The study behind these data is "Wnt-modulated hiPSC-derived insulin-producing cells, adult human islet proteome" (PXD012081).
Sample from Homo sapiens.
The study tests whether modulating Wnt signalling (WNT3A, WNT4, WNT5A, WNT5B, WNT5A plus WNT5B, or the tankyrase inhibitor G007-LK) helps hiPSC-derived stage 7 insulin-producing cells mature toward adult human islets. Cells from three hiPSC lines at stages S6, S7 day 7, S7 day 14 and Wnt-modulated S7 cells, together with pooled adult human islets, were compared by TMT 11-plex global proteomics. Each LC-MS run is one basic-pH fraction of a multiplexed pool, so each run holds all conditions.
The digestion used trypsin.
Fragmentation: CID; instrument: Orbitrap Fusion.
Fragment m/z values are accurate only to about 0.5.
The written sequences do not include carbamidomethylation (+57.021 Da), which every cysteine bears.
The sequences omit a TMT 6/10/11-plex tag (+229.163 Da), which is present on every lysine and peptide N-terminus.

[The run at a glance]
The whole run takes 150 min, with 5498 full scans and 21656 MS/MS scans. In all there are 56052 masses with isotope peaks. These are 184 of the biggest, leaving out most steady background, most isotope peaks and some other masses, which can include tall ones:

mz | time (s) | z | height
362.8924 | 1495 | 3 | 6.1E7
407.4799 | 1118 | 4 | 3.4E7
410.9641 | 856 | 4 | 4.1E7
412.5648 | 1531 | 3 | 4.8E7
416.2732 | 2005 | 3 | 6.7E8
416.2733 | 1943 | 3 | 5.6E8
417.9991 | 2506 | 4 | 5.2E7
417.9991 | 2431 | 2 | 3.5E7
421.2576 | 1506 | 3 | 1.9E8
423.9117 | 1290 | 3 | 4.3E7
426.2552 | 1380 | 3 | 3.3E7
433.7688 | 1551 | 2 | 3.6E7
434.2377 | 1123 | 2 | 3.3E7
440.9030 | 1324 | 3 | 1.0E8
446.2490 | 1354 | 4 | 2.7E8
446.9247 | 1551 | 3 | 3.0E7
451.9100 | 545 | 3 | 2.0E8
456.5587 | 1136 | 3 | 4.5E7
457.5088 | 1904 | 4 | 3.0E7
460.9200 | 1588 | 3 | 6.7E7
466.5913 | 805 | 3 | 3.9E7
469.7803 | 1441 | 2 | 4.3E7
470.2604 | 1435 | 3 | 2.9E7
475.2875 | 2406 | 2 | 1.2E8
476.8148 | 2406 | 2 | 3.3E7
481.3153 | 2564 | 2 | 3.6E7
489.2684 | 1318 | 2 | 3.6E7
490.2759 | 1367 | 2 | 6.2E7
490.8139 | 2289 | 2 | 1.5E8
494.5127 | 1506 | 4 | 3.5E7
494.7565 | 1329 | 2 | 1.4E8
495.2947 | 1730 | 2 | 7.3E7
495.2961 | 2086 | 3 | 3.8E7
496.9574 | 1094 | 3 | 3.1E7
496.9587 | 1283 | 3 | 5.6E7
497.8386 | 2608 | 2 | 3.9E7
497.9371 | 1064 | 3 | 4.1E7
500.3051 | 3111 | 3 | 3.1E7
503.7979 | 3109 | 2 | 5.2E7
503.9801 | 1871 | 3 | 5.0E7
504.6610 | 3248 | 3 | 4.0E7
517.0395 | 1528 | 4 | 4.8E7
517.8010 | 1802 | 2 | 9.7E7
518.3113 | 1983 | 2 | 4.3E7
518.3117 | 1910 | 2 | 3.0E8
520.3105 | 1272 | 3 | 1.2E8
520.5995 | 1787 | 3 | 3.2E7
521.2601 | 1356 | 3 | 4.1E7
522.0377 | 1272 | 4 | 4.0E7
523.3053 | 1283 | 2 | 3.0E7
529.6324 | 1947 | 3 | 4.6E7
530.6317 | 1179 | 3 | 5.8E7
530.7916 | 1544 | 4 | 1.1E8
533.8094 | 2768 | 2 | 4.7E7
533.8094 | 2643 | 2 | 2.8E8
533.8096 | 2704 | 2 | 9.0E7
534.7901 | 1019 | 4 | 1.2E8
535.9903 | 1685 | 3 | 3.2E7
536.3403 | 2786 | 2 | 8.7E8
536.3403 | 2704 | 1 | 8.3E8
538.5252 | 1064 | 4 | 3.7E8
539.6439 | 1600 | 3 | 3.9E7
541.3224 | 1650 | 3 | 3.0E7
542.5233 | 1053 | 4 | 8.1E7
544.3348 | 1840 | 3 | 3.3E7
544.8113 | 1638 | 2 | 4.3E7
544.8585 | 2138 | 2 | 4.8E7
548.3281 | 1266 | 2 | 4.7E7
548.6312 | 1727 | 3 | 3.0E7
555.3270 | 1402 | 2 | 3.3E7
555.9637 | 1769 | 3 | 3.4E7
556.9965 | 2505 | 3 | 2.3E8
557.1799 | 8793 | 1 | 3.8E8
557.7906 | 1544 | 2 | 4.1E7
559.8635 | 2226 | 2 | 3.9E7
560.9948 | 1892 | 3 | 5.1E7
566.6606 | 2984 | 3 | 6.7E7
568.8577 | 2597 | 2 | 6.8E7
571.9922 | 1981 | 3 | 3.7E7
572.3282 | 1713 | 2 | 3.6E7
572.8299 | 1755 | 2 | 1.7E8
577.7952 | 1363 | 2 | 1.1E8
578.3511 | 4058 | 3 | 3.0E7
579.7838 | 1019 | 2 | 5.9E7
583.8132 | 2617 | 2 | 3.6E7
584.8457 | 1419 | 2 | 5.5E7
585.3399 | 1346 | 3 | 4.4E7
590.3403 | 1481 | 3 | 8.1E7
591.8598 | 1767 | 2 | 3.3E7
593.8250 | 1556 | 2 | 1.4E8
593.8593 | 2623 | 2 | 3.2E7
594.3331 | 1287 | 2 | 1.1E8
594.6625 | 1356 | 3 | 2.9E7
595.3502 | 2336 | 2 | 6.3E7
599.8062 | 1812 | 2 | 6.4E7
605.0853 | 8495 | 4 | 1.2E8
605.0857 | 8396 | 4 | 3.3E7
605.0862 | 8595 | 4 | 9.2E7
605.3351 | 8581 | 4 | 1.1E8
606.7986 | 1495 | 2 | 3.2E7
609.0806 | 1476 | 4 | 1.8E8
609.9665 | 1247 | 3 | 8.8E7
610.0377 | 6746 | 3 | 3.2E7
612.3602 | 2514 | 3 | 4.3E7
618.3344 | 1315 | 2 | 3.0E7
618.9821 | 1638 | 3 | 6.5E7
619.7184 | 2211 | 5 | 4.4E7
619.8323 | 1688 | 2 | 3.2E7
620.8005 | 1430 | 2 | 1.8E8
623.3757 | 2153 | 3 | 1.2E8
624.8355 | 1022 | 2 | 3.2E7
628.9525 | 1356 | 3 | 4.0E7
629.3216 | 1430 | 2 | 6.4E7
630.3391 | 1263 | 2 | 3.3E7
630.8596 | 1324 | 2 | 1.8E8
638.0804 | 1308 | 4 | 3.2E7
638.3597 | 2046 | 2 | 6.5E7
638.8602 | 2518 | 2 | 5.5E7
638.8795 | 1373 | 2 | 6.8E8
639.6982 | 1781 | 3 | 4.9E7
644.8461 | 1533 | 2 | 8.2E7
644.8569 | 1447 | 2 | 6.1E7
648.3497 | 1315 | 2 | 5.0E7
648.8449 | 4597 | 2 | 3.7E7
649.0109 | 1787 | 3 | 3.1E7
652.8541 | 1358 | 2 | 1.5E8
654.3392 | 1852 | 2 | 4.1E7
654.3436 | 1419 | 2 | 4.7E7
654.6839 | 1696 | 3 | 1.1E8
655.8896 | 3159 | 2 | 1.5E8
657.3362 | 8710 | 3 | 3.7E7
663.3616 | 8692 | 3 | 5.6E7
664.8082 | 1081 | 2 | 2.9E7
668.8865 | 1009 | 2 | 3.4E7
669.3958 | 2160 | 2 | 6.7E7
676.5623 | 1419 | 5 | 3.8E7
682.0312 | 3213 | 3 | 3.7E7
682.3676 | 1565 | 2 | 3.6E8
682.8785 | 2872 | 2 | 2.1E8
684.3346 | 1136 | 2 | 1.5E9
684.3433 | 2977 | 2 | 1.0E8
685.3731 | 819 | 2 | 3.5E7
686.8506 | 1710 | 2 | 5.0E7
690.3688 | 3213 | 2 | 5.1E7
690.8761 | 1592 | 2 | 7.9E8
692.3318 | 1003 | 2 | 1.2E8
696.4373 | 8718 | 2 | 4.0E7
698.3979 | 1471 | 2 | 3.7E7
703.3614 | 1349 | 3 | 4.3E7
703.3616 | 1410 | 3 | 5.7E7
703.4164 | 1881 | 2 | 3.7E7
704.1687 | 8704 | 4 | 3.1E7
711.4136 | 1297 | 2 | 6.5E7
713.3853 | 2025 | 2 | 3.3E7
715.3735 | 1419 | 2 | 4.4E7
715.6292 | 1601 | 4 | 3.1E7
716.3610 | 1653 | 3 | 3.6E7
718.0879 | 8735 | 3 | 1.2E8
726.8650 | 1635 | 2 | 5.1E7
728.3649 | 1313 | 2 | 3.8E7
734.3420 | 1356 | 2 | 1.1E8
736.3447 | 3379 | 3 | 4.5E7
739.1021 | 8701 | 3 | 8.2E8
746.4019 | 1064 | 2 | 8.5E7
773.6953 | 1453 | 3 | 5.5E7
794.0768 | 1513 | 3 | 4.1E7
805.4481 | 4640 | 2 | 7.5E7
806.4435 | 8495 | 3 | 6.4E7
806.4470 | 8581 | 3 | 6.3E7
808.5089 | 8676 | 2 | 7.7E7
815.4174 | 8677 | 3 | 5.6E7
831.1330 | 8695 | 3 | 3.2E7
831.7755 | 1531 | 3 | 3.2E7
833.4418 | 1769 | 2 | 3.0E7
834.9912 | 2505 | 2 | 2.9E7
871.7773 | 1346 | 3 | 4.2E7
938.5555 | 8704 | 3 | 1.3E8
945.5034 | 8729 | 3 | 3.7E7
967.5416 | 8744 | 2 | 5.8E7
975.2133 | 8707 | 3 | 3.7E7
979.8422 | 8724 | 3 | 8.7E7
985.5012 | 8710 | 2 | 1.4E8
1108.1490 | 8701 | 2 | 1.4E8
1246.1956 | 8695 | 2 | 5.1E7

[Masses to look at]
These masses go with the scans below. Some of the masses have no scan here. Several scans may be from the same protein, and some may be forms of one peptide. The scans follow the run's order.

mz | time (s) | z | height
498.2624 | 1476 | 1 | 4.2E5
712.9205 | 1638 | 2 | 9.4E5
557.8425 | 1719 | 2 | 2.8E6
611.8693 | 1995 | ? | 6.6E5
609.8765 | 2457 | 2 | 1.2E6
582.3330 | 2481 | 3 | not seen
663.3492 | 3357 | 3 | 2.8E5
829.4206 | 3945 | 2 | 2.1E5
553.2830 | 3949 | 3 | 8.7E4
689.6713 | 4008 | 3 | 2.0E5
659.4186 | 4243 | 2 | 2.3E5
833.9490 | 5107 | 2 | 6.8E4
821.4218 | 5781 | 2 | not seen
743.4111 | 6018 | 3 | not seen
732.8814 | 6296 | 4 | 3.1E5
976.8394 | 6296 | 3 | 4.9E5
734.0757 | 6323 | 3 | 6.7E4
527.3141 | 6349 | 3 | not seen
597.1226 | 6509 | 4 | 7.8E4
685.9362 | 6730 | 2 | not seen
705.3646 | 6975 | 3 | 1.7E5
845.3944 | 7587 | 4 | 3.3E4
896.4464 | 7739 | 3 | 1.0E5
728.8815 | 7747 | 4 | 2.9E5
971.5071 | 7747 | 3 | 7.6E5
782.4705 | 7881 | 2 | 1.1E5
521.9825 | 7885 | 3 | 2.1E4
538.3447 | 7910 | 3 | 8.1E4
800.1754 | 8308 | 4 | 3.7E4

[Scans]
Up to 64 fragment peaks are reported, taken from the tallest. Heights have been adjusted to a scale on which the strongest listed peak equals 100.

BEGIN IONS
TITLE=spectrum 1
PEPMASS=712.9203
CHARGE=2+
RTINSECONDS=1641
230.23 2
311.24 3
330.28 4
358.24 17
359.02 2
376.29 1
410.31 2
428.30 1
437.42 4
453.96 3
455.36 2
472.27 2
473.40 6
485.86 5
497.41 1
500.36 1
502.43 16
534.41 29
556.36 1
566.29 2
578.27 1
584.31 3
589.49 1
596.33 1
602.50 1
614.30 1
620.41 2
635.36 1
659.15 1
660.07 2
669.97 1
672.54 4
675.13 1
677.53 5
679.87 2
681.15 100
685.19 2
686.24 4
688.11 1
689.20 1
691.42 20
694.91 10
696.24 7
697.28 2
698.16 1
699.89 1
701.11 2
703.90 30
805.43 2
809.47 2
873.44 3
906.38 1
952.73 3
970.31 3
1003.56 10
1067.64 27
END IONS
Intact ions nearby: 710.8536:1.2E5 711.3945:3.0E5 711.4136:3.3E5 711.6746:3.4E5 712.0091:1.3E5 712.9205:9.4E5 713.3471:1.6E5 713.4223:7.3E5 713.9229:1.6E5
Annotation:
y2 473.40
y6 873.44
y7++ 485.86
y8 1067.64
b1 358.24
a1 330.28
b3-H2O or y8++ 534.41
p-H2O++ 703.90
ID: QPPPGVM[Oxidation]PK
Confidence: almost certain, 99%
Source protein: CCR4-NOT transcription complex subunit 1 (CNOT1, A5YKK6)

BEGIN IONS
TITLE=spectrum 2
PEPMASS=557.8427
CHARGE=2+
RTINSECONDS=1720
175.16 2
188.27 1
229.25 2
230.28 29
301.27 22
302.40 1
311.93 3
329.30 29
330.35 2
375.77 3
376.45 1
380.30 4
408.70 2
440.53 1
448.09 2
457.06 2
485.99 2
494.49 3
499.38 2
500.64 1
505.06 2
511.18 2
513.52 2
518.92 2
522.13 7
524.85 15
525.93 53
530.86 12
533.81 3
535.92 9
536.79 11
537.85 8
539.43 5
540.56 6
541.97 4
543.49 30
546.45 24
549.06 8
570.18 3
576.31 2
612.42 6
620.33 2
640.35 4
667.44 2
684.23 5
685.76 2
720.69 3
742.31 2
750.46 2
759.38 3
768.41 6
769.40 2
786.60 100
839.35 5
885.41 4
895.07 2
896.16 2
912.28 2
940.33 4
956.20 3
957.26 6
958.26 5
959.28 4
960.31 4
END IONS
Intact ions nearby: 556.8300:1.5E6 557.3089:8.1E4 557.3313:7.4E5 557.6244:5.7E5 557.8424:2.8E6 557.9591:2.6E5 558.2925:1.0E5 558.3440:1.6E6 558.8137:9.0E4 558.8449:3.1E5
Annotation:
y1 175.16
y5 576.31
y7 786.60
b1 329.30
b3 539.43
b4 640.35
a1 301.27
a4 612.42
p-H2O++ 549.06
ID: VPLTQATR
Confidence: more likely than not, 75%
Other possibilities: none of these, less likely, 25%
Source protein: Protein transport protein Sec23A (SEC23A, Q15436), if the peptide is right

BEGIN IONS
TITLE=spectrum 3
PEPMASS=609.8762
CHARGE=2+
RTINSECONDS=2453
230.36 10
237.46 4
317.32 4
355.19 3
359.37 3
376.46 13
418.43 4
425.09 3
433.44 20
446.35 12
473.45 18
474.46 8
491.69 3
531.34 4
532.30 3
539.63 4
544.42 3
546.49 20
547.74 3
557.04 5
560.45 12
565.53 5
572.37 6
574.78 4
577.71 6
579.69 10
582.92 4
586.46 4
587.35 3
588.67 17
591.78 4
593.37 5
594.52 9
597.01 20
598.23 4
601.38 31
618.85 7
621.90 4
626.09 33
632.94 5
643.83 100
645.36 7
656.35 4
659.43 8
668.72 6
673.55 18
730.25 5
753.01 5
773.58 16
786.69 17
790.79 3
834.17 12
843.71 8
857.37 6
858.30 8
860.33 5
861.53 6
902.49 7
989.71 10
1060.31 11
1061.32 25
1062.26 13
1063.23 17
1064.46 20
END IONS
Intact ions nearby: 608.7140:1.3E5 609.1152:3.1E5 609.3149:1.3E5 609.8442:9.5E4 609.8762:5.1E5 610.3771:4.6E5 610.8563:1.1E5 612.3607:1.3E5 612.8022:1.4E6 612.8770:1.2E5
Annotation:
y1 376.46
y2 433.44
y3 546.49
y5 773.58
b1 317.32
b2 446.35
b3 560.45
b4 673.55
b5 786.69
b6 843.71
y1-NH3 359.37
a2 418.43
ID: SENLLGK
Confidence: almost certain, 99%
Source protein: Serine-protein kinase ATM (ATM, Q13315) (or a close relative)

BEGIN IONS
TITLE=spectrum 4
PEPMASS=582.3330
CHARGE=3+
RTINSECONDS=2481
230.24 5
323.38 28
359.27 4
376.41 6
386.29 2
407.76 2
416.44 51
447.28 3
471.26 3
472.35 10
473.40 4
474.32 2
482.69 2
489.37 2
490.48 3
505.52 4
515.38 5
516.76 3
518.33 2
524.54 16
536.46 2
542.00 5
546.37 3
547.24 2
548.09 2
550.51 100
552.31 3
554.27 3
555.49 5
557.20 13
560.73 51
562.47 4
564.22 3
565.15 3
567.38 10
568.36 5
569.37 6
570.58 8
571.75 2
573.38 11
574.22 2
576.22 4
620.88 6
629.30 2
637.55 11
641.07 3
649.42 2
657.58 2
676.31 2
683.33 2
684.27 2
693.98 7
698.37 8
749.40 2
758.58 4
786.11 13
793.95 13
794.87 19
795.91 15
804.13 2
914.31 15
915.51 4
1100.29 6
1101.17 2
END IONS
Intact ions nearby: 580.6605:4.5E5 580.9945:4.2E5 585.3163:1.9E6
Annotation:
y3++ 323.38
y5++ 416.44
y7++ 524.54
y9++ 637.55
y10++ 693.98
b1 359.27
b2 472.35
b3 569.37
b4 698.37
b6 914.31
b8++ 550.51
b10++ 786.11
b2 M+1 473.40
b6 M+1 915.51
ID: ELPETDADLKR
Confidence: almost certain, 99%
Source protein: Histone PARylation factor 1 (HPF1, Q9NWY4) (or a close relative)

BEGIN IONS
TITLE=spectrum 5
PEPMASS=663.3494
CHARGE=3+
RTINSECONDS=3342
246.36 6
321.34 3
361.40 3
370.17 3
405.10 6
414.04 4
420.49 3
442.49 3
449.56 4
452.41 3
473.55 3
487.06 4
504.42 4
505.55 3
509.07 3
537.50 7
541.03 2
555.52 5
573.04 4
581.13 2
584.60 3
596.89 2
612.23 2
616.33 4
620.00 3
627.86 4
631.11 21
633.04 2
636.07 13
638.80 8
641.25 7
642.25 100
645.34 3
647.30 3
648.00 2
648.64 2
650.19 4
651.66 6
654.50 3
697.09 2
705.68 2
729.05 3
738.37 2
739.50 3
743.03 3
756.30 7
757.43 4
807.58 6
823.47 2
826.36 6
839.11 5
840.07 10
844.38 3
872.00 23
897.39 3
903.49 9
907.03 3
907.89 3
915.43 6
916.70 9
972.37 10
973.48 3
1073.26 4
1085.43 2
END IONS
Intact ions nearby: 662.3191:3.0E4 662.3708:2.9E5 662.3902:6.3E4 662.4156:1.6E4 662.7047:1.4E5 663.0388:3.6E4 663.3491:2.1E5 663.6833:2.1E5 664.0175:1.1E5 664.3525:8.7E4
Annotation:
y5 641.25
y6 756.30
y7 903.49
y11++ 616.33
y15++ 823.47
b3 555.52
b6 844.38
b7 915.43
b8 972.37
b12++ 743.03
b13++ 807.58
b14++ 872.00
b8 M+1 973.48
ID: IVLTTSAGIM[Oxidation]DHEEAR
Confidence: almost certain, 99%
Source protein: Small ribosomal subunit protein uS8 (RPS15A, P62244)

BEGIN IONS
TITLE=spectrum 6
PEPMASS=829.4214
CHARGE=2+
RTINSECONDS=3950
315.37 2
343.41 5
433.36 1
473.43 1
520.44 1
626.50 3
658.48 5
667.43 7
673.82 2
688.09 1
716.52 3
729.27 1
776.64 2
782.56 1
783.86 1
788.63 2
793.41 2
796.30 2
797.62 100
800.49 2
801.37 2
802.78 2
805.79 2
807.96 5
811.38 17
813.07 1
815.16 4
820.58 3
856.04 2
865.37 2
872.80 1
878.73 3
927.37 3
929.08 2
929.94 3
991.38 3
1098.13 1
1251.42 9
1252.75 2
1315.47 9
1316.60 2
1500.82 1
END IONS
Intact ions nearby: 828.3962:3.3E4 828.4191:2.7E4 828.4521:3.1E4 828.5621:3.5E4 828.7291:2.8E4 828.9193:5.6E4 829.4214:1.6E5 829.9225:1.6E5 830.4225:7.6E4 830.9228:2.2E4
Annotation:
y4 667.43
y9 1315.47
y9++ 658.48
b1 343.41
b6 991.38
p-H2O++ 820.58
y9 M+1 1316.60
ID: LPCEM[Oxidation]DFSGK
Confidence: highly likely, 90%
Source protein: Glycine dehydrogenase (decarboxylating), mitochondrial (GLDC, P23378)

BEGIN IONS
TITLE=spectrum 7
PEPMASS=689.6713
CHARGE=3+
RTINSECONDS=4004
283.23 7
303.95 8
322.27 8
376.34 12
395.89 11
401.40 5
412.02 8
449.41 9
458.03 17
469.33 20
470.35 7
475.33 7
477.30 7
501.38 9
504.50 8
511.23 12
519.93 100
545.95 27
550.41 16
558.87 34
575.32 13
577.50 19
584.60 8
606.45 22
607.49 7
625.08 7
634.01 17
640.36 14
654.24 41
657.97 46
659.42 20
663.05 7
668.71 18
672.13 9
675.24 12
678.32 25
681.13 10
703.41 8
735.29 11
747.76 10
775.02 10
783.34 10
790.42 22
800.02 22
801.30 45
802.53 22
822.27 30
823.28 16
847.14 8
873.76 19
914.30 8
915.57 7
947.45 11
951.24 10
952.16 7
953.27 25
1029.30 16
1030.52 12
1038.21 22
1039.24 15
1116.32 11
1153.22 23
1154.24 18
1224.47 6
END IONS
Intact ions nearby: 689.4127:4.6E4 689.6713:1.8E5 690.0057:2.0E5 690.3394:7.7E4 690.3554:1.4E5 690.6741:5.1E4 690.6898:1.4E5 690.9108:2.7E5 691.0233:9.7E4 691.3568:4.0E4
Annotation:
y2 322.27
y3 469.33
y4 606.45
y5 735.29
y6 822.27
y7 951.24
y8 1038.21
y8++ 519.93
y9 1153.22
y9++ 577.50
y10++ 634.01
y13++ 775.02
b6 801.30
b7 914.30
b8 1029.30
b9 1116.32
b9++ 558.87
b13++ 800.02
b14++ 873.76
b6-H2O 783.34
b11-H2O++ 657.97
y3 M+1 470.35
y4 M+1 607.49
y6 M+1 823.28
y7 M+1 952.16
y8 M+1 1039.24
y9 M+1 1154.24
ID: STTPANLDSESEHFFR
Confidence: almost certain, 99%
Source protein: Serine-protein kinase ATM (ATM, Q13315)

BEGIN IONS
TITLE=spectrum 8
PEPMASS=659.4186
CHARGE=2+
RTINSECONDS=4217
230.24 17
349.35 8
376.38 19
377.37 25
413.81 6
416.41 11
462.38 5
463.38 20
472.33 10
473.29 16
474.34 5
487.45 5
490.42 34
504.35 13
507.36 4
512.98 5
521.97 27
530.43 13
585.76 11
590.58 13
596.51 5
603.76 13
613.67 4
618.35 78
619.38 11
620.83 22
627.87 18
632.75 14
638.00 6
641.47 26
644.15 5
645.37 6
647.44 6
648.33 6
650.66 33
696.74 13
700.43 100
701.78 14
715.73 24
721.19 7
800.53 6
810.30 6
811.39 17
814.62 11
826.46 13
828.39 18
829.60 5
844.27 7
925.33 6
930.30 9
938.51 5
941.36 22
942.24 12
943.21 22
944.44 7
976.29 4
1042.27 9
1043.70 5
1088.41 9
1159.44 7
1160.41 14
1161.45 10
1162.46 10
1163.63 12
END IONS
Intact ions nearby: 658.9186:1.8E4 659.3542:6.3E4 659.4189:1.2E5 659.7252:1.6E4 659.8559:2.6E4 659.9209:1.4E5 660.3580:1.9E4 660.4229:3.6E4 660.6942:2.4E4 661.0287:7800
Annotation:
y1 376.38
y2 504.35
y4 700.43
y5 828.39
b1 377.37
b2 490.42
b3 618.35
b5 814.62
y2-NH3 487.45
b2-H2O 472.33
a1 349.35
a2 462.38
a3 590.58
p-H2O++ 650.66
b3 M+1 619.38
ID: FLQPVQK
Confidence: almost certain, 99%
Source protein: Protein transport protein Sec23A (SEC23A, Q15436)

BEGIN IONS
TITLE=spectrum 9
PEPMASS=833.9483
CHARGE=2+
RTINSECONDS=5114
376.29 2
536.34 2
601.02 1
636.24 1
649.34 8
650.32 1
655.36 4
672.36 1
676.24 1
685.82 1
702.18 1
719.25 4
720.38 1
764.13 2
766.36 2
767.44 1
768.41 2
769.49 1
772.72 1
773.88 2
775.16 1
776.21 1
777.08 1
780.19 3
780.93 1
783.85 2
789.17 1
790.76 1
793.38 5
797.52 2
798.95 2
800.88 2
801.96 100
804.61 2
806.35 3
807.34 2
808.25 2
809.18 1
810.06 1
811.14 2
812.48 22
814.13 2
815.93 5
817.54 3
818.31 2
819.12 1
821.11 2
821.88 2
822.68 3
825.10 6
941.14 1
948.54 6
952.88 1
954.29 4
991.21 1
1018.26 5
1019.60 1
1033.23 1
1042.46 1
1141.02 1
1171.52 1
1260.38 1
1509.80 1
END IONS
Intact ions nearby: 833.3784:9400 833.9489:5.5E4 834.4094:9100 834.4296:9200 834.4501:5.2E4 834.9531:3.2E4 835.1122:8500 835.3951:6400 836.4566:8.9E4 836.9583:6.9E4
Annotation:
y1 376.29
y3 649.34
y6 948.54
b4 719.25
b7 1018.26
y5-H2O 817.54
p-H2O++ 825.10
y3 M+1 650.32
b4 M+1 720.38
ID: LM[Oxidation]NDIADICK
Confidence: highly likely, 90%
Source protein: Serine-protein kinase ATM (ATM, Q13315)

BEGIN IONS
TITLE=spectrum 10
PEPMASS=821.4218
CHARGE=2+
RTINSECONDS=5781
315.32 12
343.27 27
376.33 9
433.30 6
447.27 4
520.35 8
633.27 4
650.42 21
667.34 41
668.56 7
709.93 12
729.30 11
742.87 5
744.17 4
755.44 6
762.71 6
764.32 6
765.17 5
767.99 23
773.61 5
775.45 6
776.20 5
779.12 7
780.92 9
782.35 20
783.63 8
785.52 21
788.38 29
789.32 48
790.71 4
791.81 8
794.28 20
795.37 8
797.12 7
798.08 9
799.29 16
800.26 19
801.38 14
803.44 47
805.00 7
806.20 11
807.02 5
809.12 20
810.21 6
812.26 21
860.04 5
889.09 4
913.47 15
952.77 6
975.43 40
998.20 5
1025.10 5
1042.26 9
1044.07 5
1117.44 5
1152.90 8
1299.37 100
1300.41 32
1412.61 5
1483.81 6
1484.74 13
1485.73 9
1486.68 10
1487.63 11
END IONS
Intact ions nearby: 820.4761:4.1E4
Against scan 6, the neutral mass is about 16.00 Da lighter. Recurring here: scan 6's b1 and y4. Moved by the same mass: scan 6's b6 to 975.43, y9 to 1299.37.
Annotation:
y1 376.33
y2 433.30
y3 520.35
y4 667.34
y5 782.35
y6 913.47
y9 1299.37
b1 343.27
b4 729.30
b6 975.43
y5-H2O 764.32
a1 315.32
y9++ or y4-NH3 650.42
p-H2O++ 812.26
y9 M+1 1300.41
ID: LPCEMDFSGK
Confidence: almost certain, 99%
Source protein: Glycine dehydrogenase (decarboxylating), mitochondrial (GLDC, P23378)

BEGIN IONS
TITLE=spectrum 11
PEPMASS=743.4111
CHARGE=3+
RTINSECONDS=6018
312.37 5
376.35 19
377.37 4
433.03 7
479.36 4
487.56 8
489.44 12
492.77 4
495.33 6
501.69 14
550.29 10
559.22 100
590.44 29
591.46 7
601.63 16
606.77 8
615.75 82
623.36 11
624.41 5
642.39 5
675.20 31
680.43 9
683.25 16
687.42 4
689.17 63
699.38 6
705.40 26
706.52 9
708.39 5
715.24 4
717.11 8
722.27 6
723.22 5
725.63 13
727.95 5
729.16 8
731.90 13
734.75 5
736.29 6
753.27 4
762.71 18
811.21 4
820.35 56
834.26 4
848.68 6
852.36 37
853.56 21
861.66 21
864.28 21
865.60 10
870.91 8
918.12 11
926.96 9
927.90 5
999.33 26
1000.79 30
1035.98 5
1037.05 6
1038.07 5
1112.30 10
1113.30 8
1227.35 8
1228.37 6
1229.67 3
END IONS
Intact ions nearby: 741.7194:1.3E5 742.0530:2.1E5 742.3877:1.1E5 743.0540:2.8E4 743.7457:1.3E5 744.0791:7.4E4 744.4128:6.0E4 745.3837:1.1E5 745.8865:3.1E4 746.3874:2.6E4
Annotation:
y1 376.35
y2 489.44
y3 590.44
y4 705.40
y5 852.36
y6 999.33
y9++ 683.25
b3 495.33
b4 623.36
b4++ 312.37
b5 736.29
b6 864.28
b7++ 501.69
b8++ 559.22
b9 1229.67
b9++ 615.75
b10++ 689.17
b11++ 762.71
b12++ 820.35
y4-H2O 687.42
b13-H2O++ 861.66
b14-H2O++ 918.12
b14++ or y13-H2O++ 926.96
y1 M+1 377.37
y3 M+1 591.46
b4 M+1 624.41
y4 M+1 706.52
y5 M+1 853.56
ID: AGHQLQHDLFFDTLK
Confidence: almost certain, 99%
Source protein: Glycine dehydrogenase (decarboxylating), mitochondrial (GLDC, P23378)

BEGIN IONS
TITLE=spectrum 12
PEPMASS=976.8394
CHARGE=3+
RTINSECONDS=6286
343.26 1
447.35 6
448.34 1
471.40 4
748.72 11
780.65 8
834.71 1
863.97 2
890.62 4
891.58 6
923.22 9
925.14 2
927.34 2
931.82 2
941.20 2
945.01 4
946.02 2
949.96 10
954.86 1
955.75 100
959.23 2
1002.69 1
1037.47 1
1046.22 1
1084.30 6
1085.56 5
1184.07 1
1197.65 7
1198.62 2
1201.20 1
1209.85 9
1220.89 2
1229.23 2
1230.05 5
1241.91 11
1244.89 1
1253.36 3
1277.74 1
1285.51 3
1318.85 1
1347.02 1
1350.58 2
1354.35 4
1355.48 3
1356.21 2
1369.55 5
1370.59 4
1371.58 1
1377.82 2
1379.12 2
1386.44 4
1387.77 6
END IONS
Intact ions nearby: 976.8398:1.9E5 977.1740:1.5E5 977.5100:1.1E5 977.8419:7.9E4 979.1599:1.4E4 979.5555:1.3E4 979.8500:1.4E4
Annotation:
y2 447.35
y9++ 780.65
y12++ 923.22
b2 471.40
b8 1197.65
b10 1369.55
b17++ 1241.91
y2 M+1 448.34
b8 M+1 1198.62
b10 M+1 1370.59
ID: LQPTWNDLGDKYNSM[Oxidation]EDAK
Confidence: almost certain, 99%
Source protein: Thioredoxin domain-containing protein 5 (TXNDC5, Q8NBS9)

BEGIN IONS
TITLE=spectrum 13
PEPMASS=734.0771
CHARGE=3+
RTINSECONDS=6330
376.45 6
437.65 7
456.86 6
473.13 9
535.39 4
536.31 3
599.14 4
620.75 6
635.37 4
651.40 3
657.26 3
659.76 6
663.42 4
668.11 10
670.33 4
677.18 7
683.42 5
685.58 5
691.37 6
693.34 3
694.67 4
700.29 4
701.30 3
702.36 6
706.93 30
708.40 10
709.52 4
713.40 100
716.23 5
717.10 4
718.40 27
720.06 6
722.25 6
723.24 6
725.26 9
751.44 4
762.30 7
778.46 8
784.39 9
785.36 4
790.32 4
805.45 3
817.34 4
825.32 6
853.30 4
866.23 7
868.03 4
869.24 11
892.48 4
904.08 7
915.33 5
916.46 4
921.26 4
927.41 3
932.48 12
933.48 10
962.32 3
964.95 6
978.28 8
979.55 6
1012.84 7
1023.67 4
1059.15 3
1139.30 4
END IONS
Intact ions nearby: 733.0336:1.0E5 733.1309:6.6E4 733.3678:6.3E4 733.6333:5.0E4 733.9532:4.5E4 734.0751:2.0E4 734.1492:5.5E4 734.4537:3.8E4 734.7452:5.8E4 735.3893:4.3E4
Annotation:
y6 683.42
y7 784.39
b4 691.37
b5 790.32
a3 535.39
y7 M+1 785.36
ID: IGYQVTAM[Oxidation]IGHTNVVVPR
Confidence: highly likely, 90%
Source protein: Activity-dependent neuroprotector homeobox protein (ADNP, Q9H2P0)

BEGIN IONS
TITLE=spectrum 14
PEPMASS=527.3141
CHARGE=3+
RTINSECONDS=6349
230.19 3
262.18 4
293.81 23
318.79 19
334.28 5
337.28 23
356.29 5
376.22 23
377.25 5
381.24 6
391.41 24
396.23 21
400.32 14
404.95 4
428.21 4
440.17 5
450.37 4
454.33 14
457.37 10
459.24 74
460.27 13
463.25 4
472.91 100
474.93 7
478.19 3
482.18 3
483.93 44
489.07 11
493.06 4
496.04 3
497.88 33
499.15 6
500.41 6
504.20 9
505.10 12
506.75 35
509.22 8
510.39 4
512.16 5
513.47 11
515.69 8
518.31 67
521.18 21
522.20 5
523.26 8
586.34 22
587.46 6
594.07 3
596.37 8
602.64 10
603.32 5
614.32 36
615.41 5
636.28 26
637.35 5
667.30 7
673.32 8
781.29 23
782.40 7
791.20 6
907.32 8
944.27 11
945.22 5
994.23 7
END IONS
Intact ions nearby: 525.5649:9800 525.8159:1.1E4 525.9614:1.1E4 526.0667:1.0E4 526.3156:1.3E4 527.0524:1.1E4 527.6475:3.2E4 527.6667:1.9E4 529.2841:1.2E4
Annotation:
y1 376.22
y2 523.26
y2++ 262.18
y3 636.28
y3++ 318.79
y4++ 400.32
y5++ 457.37
b4 596.37
b5 667.30
b5++ 334.28
b6++ 391.41
b7 944.27
b7++ 472.91
b9++ 602.64
y2-H2O 505.10
b6 or y4-H2O 781.29
y1 M+1 377.25
y3 M+1 637.35
b7 M+1 945.22
ID: VPAVANYIM[Oxidation]K
Confidence: almost certain, 99%
Source protein: Activity-dependent neuroprotector homeobox protein (ADNP, Q9H2P0)

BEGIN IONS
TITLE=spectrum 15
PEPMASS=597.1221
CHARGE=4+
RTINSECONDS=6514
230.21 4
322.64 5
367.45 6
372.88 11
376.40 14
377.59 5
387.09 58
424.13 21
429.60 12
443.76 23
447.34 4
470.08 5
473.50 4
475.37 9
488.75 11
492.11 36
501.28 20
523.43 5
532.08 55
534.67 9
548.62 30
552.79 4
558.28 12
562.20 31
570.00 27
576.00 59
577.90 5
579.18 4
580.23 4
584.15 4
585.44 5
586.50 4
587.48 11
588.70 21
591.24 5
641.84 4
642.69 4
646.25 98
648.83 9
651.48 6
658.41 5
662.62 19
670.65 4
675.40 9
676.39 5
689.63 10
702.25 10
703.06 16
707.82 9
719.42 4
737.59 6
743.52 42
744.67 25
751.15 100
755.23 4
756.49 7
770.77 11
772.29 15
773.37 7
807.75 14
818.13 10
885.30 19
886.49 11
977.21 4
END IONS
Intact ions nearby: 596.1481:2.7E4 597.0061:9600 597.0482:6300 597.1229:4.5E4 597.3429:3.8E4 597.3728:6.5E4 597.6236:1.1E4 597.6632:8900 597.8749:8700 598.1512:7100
Annotation:
y5++ 532.08
y7++ 646.25
y8++ 702.25
y9++ 751.15
y10++ 807.75
b5 772.29
b5++ 387.09
b6 885.30
b7++ 492.11
b8++ 548.62
b10++ 662.62
b12++ 770.77
b5-NH3 755.23
b9-H2O++ 588.70
a3 558.28
b5 M+1 773.37
b6 M+1 886.49
ID: RSLGEIPIVESEIKK
Confidence: almost certain, 99%
Source protein: Coatomer subunit beta (COPB1, P53618)

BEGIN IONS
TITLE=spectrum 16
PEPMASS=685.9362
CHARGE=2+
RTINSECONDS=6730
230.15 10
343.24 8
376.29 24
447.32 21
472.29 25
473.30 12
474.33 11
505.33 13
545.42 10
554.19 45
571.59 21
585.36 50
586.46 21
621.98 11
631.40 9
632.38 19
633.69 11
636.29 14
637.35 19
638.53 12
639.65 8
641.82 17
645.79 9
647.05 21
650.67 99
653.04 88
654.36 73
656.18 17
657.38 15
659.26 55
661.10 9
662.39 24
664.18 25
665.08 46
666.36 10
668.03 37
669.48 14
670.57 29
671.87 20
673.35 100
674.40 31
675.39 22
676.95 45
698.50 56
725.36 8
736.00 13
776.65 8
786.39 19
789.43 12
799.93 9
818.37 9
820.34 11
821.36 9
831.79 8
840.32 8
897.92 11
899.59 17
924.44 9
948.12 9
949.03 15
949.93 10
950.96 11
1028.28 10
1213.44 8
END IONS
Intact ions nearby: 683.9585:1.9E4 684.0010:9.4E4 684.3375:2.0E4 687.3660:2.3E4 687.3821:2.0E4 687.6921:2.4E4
Annotation:
y1 376.29
y2 447.32
y4 673.35
y5 786.39
y6 899.59
b1 343.24
b2 472.29
b3 585.36
b4 698.50
b6 924.44
p-H2O++ 676.95
b3 M+1 586.46
y4 M+1 674.40
ID: LELIPEAK
Confidence: almost certain, 99%
Source protein: Volume-regulated anion channel subunit LRRC8D (LRRC8D, Q7L1W4)

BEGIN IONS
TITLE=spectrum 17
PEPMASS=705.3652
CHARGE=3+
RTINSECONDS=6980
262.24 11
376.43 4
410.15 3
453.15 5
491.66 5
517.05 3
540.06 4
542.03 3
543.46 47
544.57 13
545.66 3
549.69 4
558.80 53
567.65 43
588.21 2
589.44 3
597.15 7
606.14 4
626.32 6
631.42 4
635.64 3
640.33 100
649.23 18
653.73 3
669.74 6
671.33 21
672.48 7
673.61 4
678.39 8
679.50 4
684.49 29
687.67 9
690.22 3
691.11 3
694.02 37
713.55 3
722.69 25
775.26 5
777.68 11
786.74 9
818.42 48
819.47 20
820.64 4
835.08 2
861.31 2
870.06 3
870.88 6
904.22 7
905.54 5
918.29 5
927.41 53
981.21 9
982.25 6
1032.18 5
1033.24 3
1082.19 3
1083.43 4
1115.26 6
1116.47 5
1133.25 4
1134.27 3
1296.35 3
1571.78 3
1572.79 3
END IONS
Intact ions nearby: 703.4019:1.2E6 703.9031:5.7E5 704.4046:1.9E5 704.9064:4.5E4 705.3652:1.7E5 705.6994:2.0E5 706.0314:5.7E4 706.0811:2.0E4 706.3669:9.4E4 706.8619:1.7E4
Annotation:
y2 262.24
y5 543.46
y6 671.33
y7 818.42
y8 981.21
y9++ 542.03
b3 589.44
b5 775.26
b8++ 567.65
b9++ 649.23
b10++ 722.69
b11 1571.78
b11++ 786.74
b12++ 835.08
b14++ 927.41
b11-H2O++ 777.68
y5 M+1 544.57
y6 M+1 672.48
y7 M+1 819.47
y8 M+1 982.25
b11 M+1 1572.79
ID: LM[Oxidation]VDAEQTYFQPAISR
Confidence: almost certain, 99%
Source protein: Proline dehydrogenase 1, mitochondrial (PRODH, O43272)

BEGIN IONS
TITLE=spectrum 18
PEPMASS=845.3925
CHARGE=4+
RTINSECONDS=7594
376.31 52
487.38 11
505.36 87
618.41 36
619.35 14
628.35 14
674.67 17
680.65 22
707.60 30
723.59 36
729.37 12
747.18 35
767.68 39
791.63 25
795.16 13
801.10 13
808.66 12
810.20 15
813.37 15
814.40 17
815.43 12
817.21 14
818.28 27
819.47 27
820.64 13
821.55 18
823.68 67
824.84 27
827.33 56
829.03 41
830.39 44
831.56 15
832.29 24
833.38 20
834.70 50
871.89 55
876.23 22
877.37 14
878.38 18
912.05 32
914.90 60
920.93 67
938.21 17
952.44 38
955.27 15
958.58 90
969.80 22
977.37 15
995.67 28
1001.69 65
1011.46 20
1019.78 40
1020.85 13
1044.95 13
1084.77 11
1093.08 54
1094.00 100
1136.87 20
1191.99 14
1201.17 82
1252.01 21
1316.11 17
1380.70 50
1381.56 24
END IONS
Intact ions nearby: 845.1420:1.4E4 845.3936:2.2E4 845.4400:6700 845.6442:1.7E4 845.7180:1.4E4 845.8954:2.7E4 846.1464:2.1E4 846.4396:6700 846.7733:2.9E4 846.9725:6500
Annotation:
y1 376.31
y2 505.36
y3 618.41
y4 747.18
y6 977.37
b6++ 628.35
b8++ 767.68
b10++ 912.05
b11++ 969.80
b12++ 1019.78
b14++ 1136.87
b15++ 1201.17
b16++ 1252.01
b17++ 1316.11
b18++ 1380.70
y2-H2O 487.38
y4-H2O 729.37
b15-H2O++ 1191.99
y3 M+1 619.35
ID: KDDFMCDYCEDTFSQTEELEK selected as M+1
Confidence: almost certain, 99%
Source protein: Zinc finger protein 423 (ZNF423, Q2M1K9)

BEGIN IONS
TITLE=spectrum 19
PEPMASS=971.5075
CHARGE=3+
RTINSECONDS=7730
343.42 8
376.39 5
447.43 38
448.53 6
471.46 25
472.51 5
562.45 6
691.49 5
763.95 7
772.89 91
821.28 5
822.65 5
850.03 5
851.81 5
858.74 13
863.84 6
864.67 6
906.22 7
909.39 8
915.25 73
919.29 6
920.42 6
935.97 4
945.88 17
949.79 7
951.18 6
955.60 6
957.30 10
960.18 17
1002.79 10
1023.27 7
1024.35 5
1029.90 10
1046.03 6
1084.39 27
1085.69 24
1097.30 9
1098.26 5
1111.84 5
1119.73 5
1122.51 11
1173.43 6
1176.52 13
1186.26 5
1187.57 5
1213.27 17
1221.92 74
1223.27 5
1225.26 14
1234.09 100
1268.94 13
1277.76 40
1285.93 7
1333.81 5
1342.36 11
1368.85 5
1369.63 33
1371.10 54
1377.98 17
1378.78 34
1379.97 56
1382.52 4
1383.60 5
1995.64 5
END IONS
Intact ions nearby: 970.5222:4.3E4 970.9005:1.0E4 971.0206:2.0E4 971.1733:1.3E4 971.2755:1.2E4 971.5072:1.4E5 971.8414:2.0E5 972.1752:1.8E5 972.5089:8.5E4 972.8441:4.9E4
Relative to scan 12, this peptide measures about 16.00 Da lighter. Recurring here: that scan's b2, b10 and y2. Shifted by that mass, divided by the ion's charge: scan 12's b17++ to 1234.09, y9++ to 772.89, y12++ to 915.25.
Annotation:
y1 376.39
y2 447.43
y3 562.45
y4 691.49
y5 822.65
y6 909.39
y9++ 772.89
y11++ 858.74
y12++ 915.25
y14++ 1029.90
y15++ 1122.51
y16++ 1173.43
y17++ 1221.92
y18++ 1285.93
b1 343.42
b2 471.46
b7 1084.39
b10 1369.63
b12++ 945.88
b13++ 1002.79
b14++ 1046.03
b15++ 1111.84
b16++ 1176.52
b17++ 1234.09
b18++ 1268.94
y12-H2O++ 906.22
y2 M+1 448.53
b2 M+1 472.51
ID: LQPTWNDLGDKYNSMEDAK
Confidence: almost certain, 99%
Source protein: Thioredoxin domain-containing protein 5 (TXNDC5, Q8NBS9)

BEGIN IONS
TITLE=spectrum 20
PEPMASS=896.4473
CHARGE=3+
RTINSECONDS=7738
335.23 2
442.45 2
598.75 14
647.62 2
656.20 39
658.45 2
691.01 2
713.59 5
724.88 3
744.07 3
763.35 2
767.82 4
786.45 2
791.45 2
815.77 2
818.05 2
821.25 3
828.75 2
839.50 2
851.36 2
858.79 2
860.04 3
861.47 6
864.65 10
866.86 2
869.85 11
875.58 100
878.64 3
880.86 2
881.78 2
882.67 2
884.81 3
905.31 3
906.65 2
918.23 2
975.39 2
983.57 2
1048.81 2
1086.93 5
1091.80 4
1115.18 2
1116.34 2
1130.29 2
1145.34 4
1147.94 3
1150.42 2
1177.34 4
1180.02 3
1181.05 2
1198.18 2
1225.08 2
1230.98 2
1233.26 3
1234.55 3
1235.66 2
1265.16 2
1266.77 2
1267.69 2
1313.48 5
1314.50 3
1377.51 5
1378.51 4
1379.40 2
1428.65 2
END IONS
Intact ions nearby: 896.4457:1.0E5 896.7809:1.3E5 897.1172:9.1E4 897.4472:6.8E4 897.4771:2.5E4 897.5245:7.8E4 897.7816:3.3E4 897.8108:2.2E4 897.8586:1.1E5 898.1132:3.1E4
Annotation:
y4 821.25
y7++ 598.75
y8++ 656.20
y9++ 713.59
y17++ 1180.02
b4 658.45
b6 905.31
b10 1377.51
b16++ 1177.34
b10 M+1 1378.51
ID: VLSECSPLM[Oxidation]N[Deamidated]DIFNKECR
Confidence: about even, 45%
Other possibilities: VLSECSPLM[Oxidation]NDIFN[Deamidated]KECR, about even, 40%
The fragments leave the site open.
Source protein: Coatomer subunit beta (COPB1, P53618)

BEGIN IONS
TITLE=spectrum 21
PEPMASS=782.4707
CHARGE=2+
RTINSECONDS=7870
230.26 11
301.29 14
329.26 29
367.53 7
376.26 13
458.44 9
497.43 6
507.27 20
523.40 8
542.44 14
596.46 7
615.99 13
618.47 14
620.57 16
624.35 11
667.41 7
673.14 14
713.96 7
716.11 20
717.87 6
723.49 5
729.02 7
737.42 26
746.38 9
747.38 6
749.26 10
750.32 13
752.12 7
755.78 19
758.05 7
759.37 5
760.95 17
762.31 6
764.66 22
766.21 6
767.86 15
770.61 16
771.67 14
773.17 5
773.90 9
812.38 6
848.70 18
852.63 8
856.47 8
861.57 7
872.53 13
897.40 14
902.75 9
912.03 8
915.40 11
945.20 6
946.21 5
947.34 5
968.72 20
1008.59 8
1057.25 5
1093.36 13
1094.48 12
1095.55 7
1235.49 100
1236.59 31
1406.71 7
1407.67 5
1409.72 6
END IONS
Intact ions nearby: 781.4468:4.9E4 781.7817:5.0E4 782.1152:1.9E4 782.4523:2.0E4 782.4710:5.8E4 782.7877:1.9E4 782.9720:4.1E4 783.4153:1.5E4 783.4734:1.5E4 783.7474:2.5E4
Against scan 14, this peptide measures about 15.99 Da lighter. Shared peaks include scan 14's b4, b5 and y1. Moved by the same mass: scan 14's y2 to 507.27, y3 to 620.57.
Annotation:
y1 376.26
y2 507.27
y3 620.57
y5 897.40
y6 968.72
y9 1235.49
y9++ 618.47
b1 329.26
b3 497.43
b4 596.46
b5 667.41
a1 301.29
y9 M+1 1236.59
ID: VPAVANYIMK
Confidence: almost certain, 99%
Source protein: Activity-dependent neuroprotector homeobox protein (ADNP, Q9H2P0)

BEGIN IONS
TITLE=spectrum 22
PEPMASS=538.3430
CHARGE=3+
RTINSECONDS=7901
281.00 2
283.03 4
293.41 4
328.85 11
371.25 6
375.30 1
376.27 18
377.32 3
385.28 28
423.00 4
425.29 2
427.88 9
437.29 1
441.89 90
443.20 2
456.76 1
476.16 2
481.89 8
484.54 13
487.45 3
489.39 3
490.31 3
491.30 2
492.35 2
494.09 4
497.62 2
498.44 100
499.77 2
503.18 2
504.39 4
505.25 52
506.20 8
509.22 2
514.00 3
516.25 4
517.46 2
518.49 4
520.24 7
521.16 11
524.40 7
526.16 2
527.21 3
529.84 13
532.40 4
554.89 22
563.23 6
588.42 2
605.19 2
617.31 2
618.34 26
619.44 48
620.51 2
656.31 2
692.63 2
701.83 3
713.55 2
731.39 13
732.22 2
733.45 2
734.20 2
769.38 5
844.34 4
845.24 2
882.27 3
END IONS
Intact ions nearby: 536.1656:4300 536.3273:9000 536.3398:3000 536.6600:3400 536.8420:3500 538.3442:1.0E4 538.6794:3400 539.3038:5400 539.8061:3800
Annotation:
y1 376.27
y2 505.25
y3 618.34
y4 731.39
b5 769.38
b5++ 385.28
b6++ 441.89
b7++ 498.44
b8++ 554.89
b9++ 619.44
y1 M+1 377.32
y2 M+1 506.20
y4 M+1 732.22
ID: PSQARLLIEK
Confidence: about even, 40%
Other possibilities: AFHAIILLEK, about even, 40%; none of these, less likely, 20%
Different peptides fit this precursor.

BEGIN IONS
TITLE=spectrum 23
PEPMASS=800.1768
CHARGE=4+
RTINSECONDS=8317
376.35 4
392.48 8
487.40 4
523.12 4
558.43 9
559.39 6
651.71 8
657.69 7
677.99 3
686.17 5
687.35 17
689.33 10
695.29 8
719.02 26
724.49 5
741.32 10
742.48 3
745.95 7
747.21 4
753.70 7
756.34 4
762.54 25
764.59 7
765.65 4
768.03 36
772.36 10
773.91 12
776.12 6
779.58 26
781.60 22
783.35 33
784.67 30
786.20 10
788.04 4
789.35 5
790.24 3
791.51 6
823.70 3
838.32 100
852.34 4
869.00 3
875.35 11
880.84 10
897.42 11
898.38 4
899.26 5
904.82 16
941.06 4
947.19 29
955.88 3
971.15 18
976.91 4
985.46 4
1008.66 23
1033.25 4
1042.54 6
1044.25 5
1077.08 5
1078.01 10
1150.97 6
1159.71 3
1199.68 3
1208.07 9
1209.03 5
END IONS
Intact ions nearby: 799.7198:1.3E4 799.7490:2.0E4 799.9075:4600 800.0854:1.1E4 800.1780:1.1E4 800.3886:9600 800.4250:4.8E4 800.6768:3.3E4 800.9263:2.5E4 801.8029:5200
Annotation:
y4 487.40
y7 783.35
y8 897.42
y14++ 762.54
b11++ 781.60
b15++ 985.46
b16+++ 695.29
b17++ 1078.01
b17+++ 719.02
b18+++ 768.03
b19++ 1208.07
b21+++ 880.84
b23+++ 947.19
b25+++ 1008.66
y5 or y10++ 558.43
b20+++ or b12++ 838.32
y8 M+1 898.38
ID: CITELEQHLHAIPPTLAM[Oxidation]NPQAQALR
Confidence: almost certain, 99%
Source protein: CCR4-NOT transcription complex subunit 1 (CNOT1, A5YKK6)

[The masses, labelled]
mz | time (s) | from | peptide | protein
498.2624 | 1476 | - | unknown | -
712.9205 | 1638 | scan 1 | QPPPGVM[Oxidation]PK | CNOT1
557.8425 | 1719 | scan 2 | VPLTQATR (uncertain) | SEC23A, if the peptide is right
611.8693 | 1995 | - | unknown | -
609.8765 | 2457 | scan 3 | SENLLGK | ATM (or a close relative)
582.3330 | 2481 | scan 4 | ELPETDADLKR | HPF1 (or a close relative)
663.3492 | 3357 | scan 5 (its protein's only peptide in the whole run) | IVLTTSAGIM[Oxidation]DHEEAR | RPS15A (rests on one peptide)
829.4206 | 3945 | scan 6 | LPCEM[Oxidation]DFSGK | GLDC
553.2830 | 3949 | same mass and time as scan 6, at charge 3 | LPCEM[Oxidation]DFSGK | GLDC
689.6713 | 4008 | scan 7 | STTPANLDSESEHFFR | ATM
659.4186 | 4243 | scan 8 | FLQPVQK | SEC23A
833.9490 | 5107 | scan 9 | LM[Oxidation]NDIADICK | ATM
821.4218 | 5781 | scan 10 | LPCEMDFSGK | GLDC
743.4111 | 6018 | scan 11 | AGHQLQHDLFFDTLK | GLDC
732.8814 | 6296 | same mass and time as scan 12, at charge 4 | LQPTWNDLGDKYNSM[Oxidation]EDAK | TXNDC5
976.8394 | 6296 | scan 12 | LQPTWNDLGDKYNSM[Oxidation]EDAK | TXNDC5
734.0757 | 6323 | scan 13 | IGYQVTAM[Oxidation]IGHTNVVVPR | ADNP
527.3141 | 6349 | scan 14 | VPAVANYIM[Oxidation]K | ADNP
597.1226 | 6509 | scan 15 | RSLGEIPIVESEIKK | COPB1
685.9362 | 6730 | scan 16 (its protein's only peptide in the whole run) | LELIPEAK | LRRC8D (rests on one peptide)
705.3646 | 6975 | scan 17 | LM[Oxidation]VDAEQTYFQPAISR | PRODH
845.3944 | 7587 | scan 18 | KDDFMCDYCEDTFSQTEELEK selected as M+1 | ZNF423
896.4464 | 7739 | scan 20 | VLSECSPLM[Oxidation]N[Deamidated]DIFNKECR (site uncertain) | COPB1
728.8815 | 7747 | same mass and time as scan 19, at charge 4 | LQPTWNDLGDKYNSMEDAK | TXNDC5
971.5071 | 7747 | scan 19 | LQPTWNDLGDKYNSMEDAK | TXNDC5
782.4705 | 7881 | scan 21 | VPAVANYIMK | ADNP
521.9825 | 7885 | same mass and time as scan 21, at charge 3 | VPAVANYIMK | ADNP
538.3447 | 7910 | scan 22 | PSQARLLIEK (only a guess) | -
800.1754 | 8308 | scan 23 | CITELEQHLHAIPPTLAM[Oxidation]NPQAQALR | CNOT1

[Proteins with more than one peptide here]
- Scans 1 and 23: 2 peptides of CCR4-NOT transcription complex subunit 1 (CNOT1, A5YKK6). These scans cover residues 686-694 and 1615-1640 of its 2376 residues.
- Scans 3, 7 and 9: 3 peptides of Serine-protein kinase ATM (ATM, Q13315). These scans cover residues 811-820, 1324-1330 and 1883-1898 of its 3056 residues. 1 of the peptides could also come from a close relative.
- Scans 6, 10 and 11: 2 peptides of Glycine dehydrogenase (decarboxylating), mitochondrial (GLDC, P23378). These scans cover residues 248-257 and 425-439 of its 1020 residues.
- Scans 13, 14 and 21: 2 peptides of Activity-dependent neuroprotector homeobox protein (ADNP, Q9H2P0). These scans cover residues 247-264 and 474-483 of its 1102 residues.
- Scans 15 and 20: 2 peptides of Coatomer subunit beta (COPB1, P53618). These scans cover residues 481-495 and 619-636 of its 953 residues.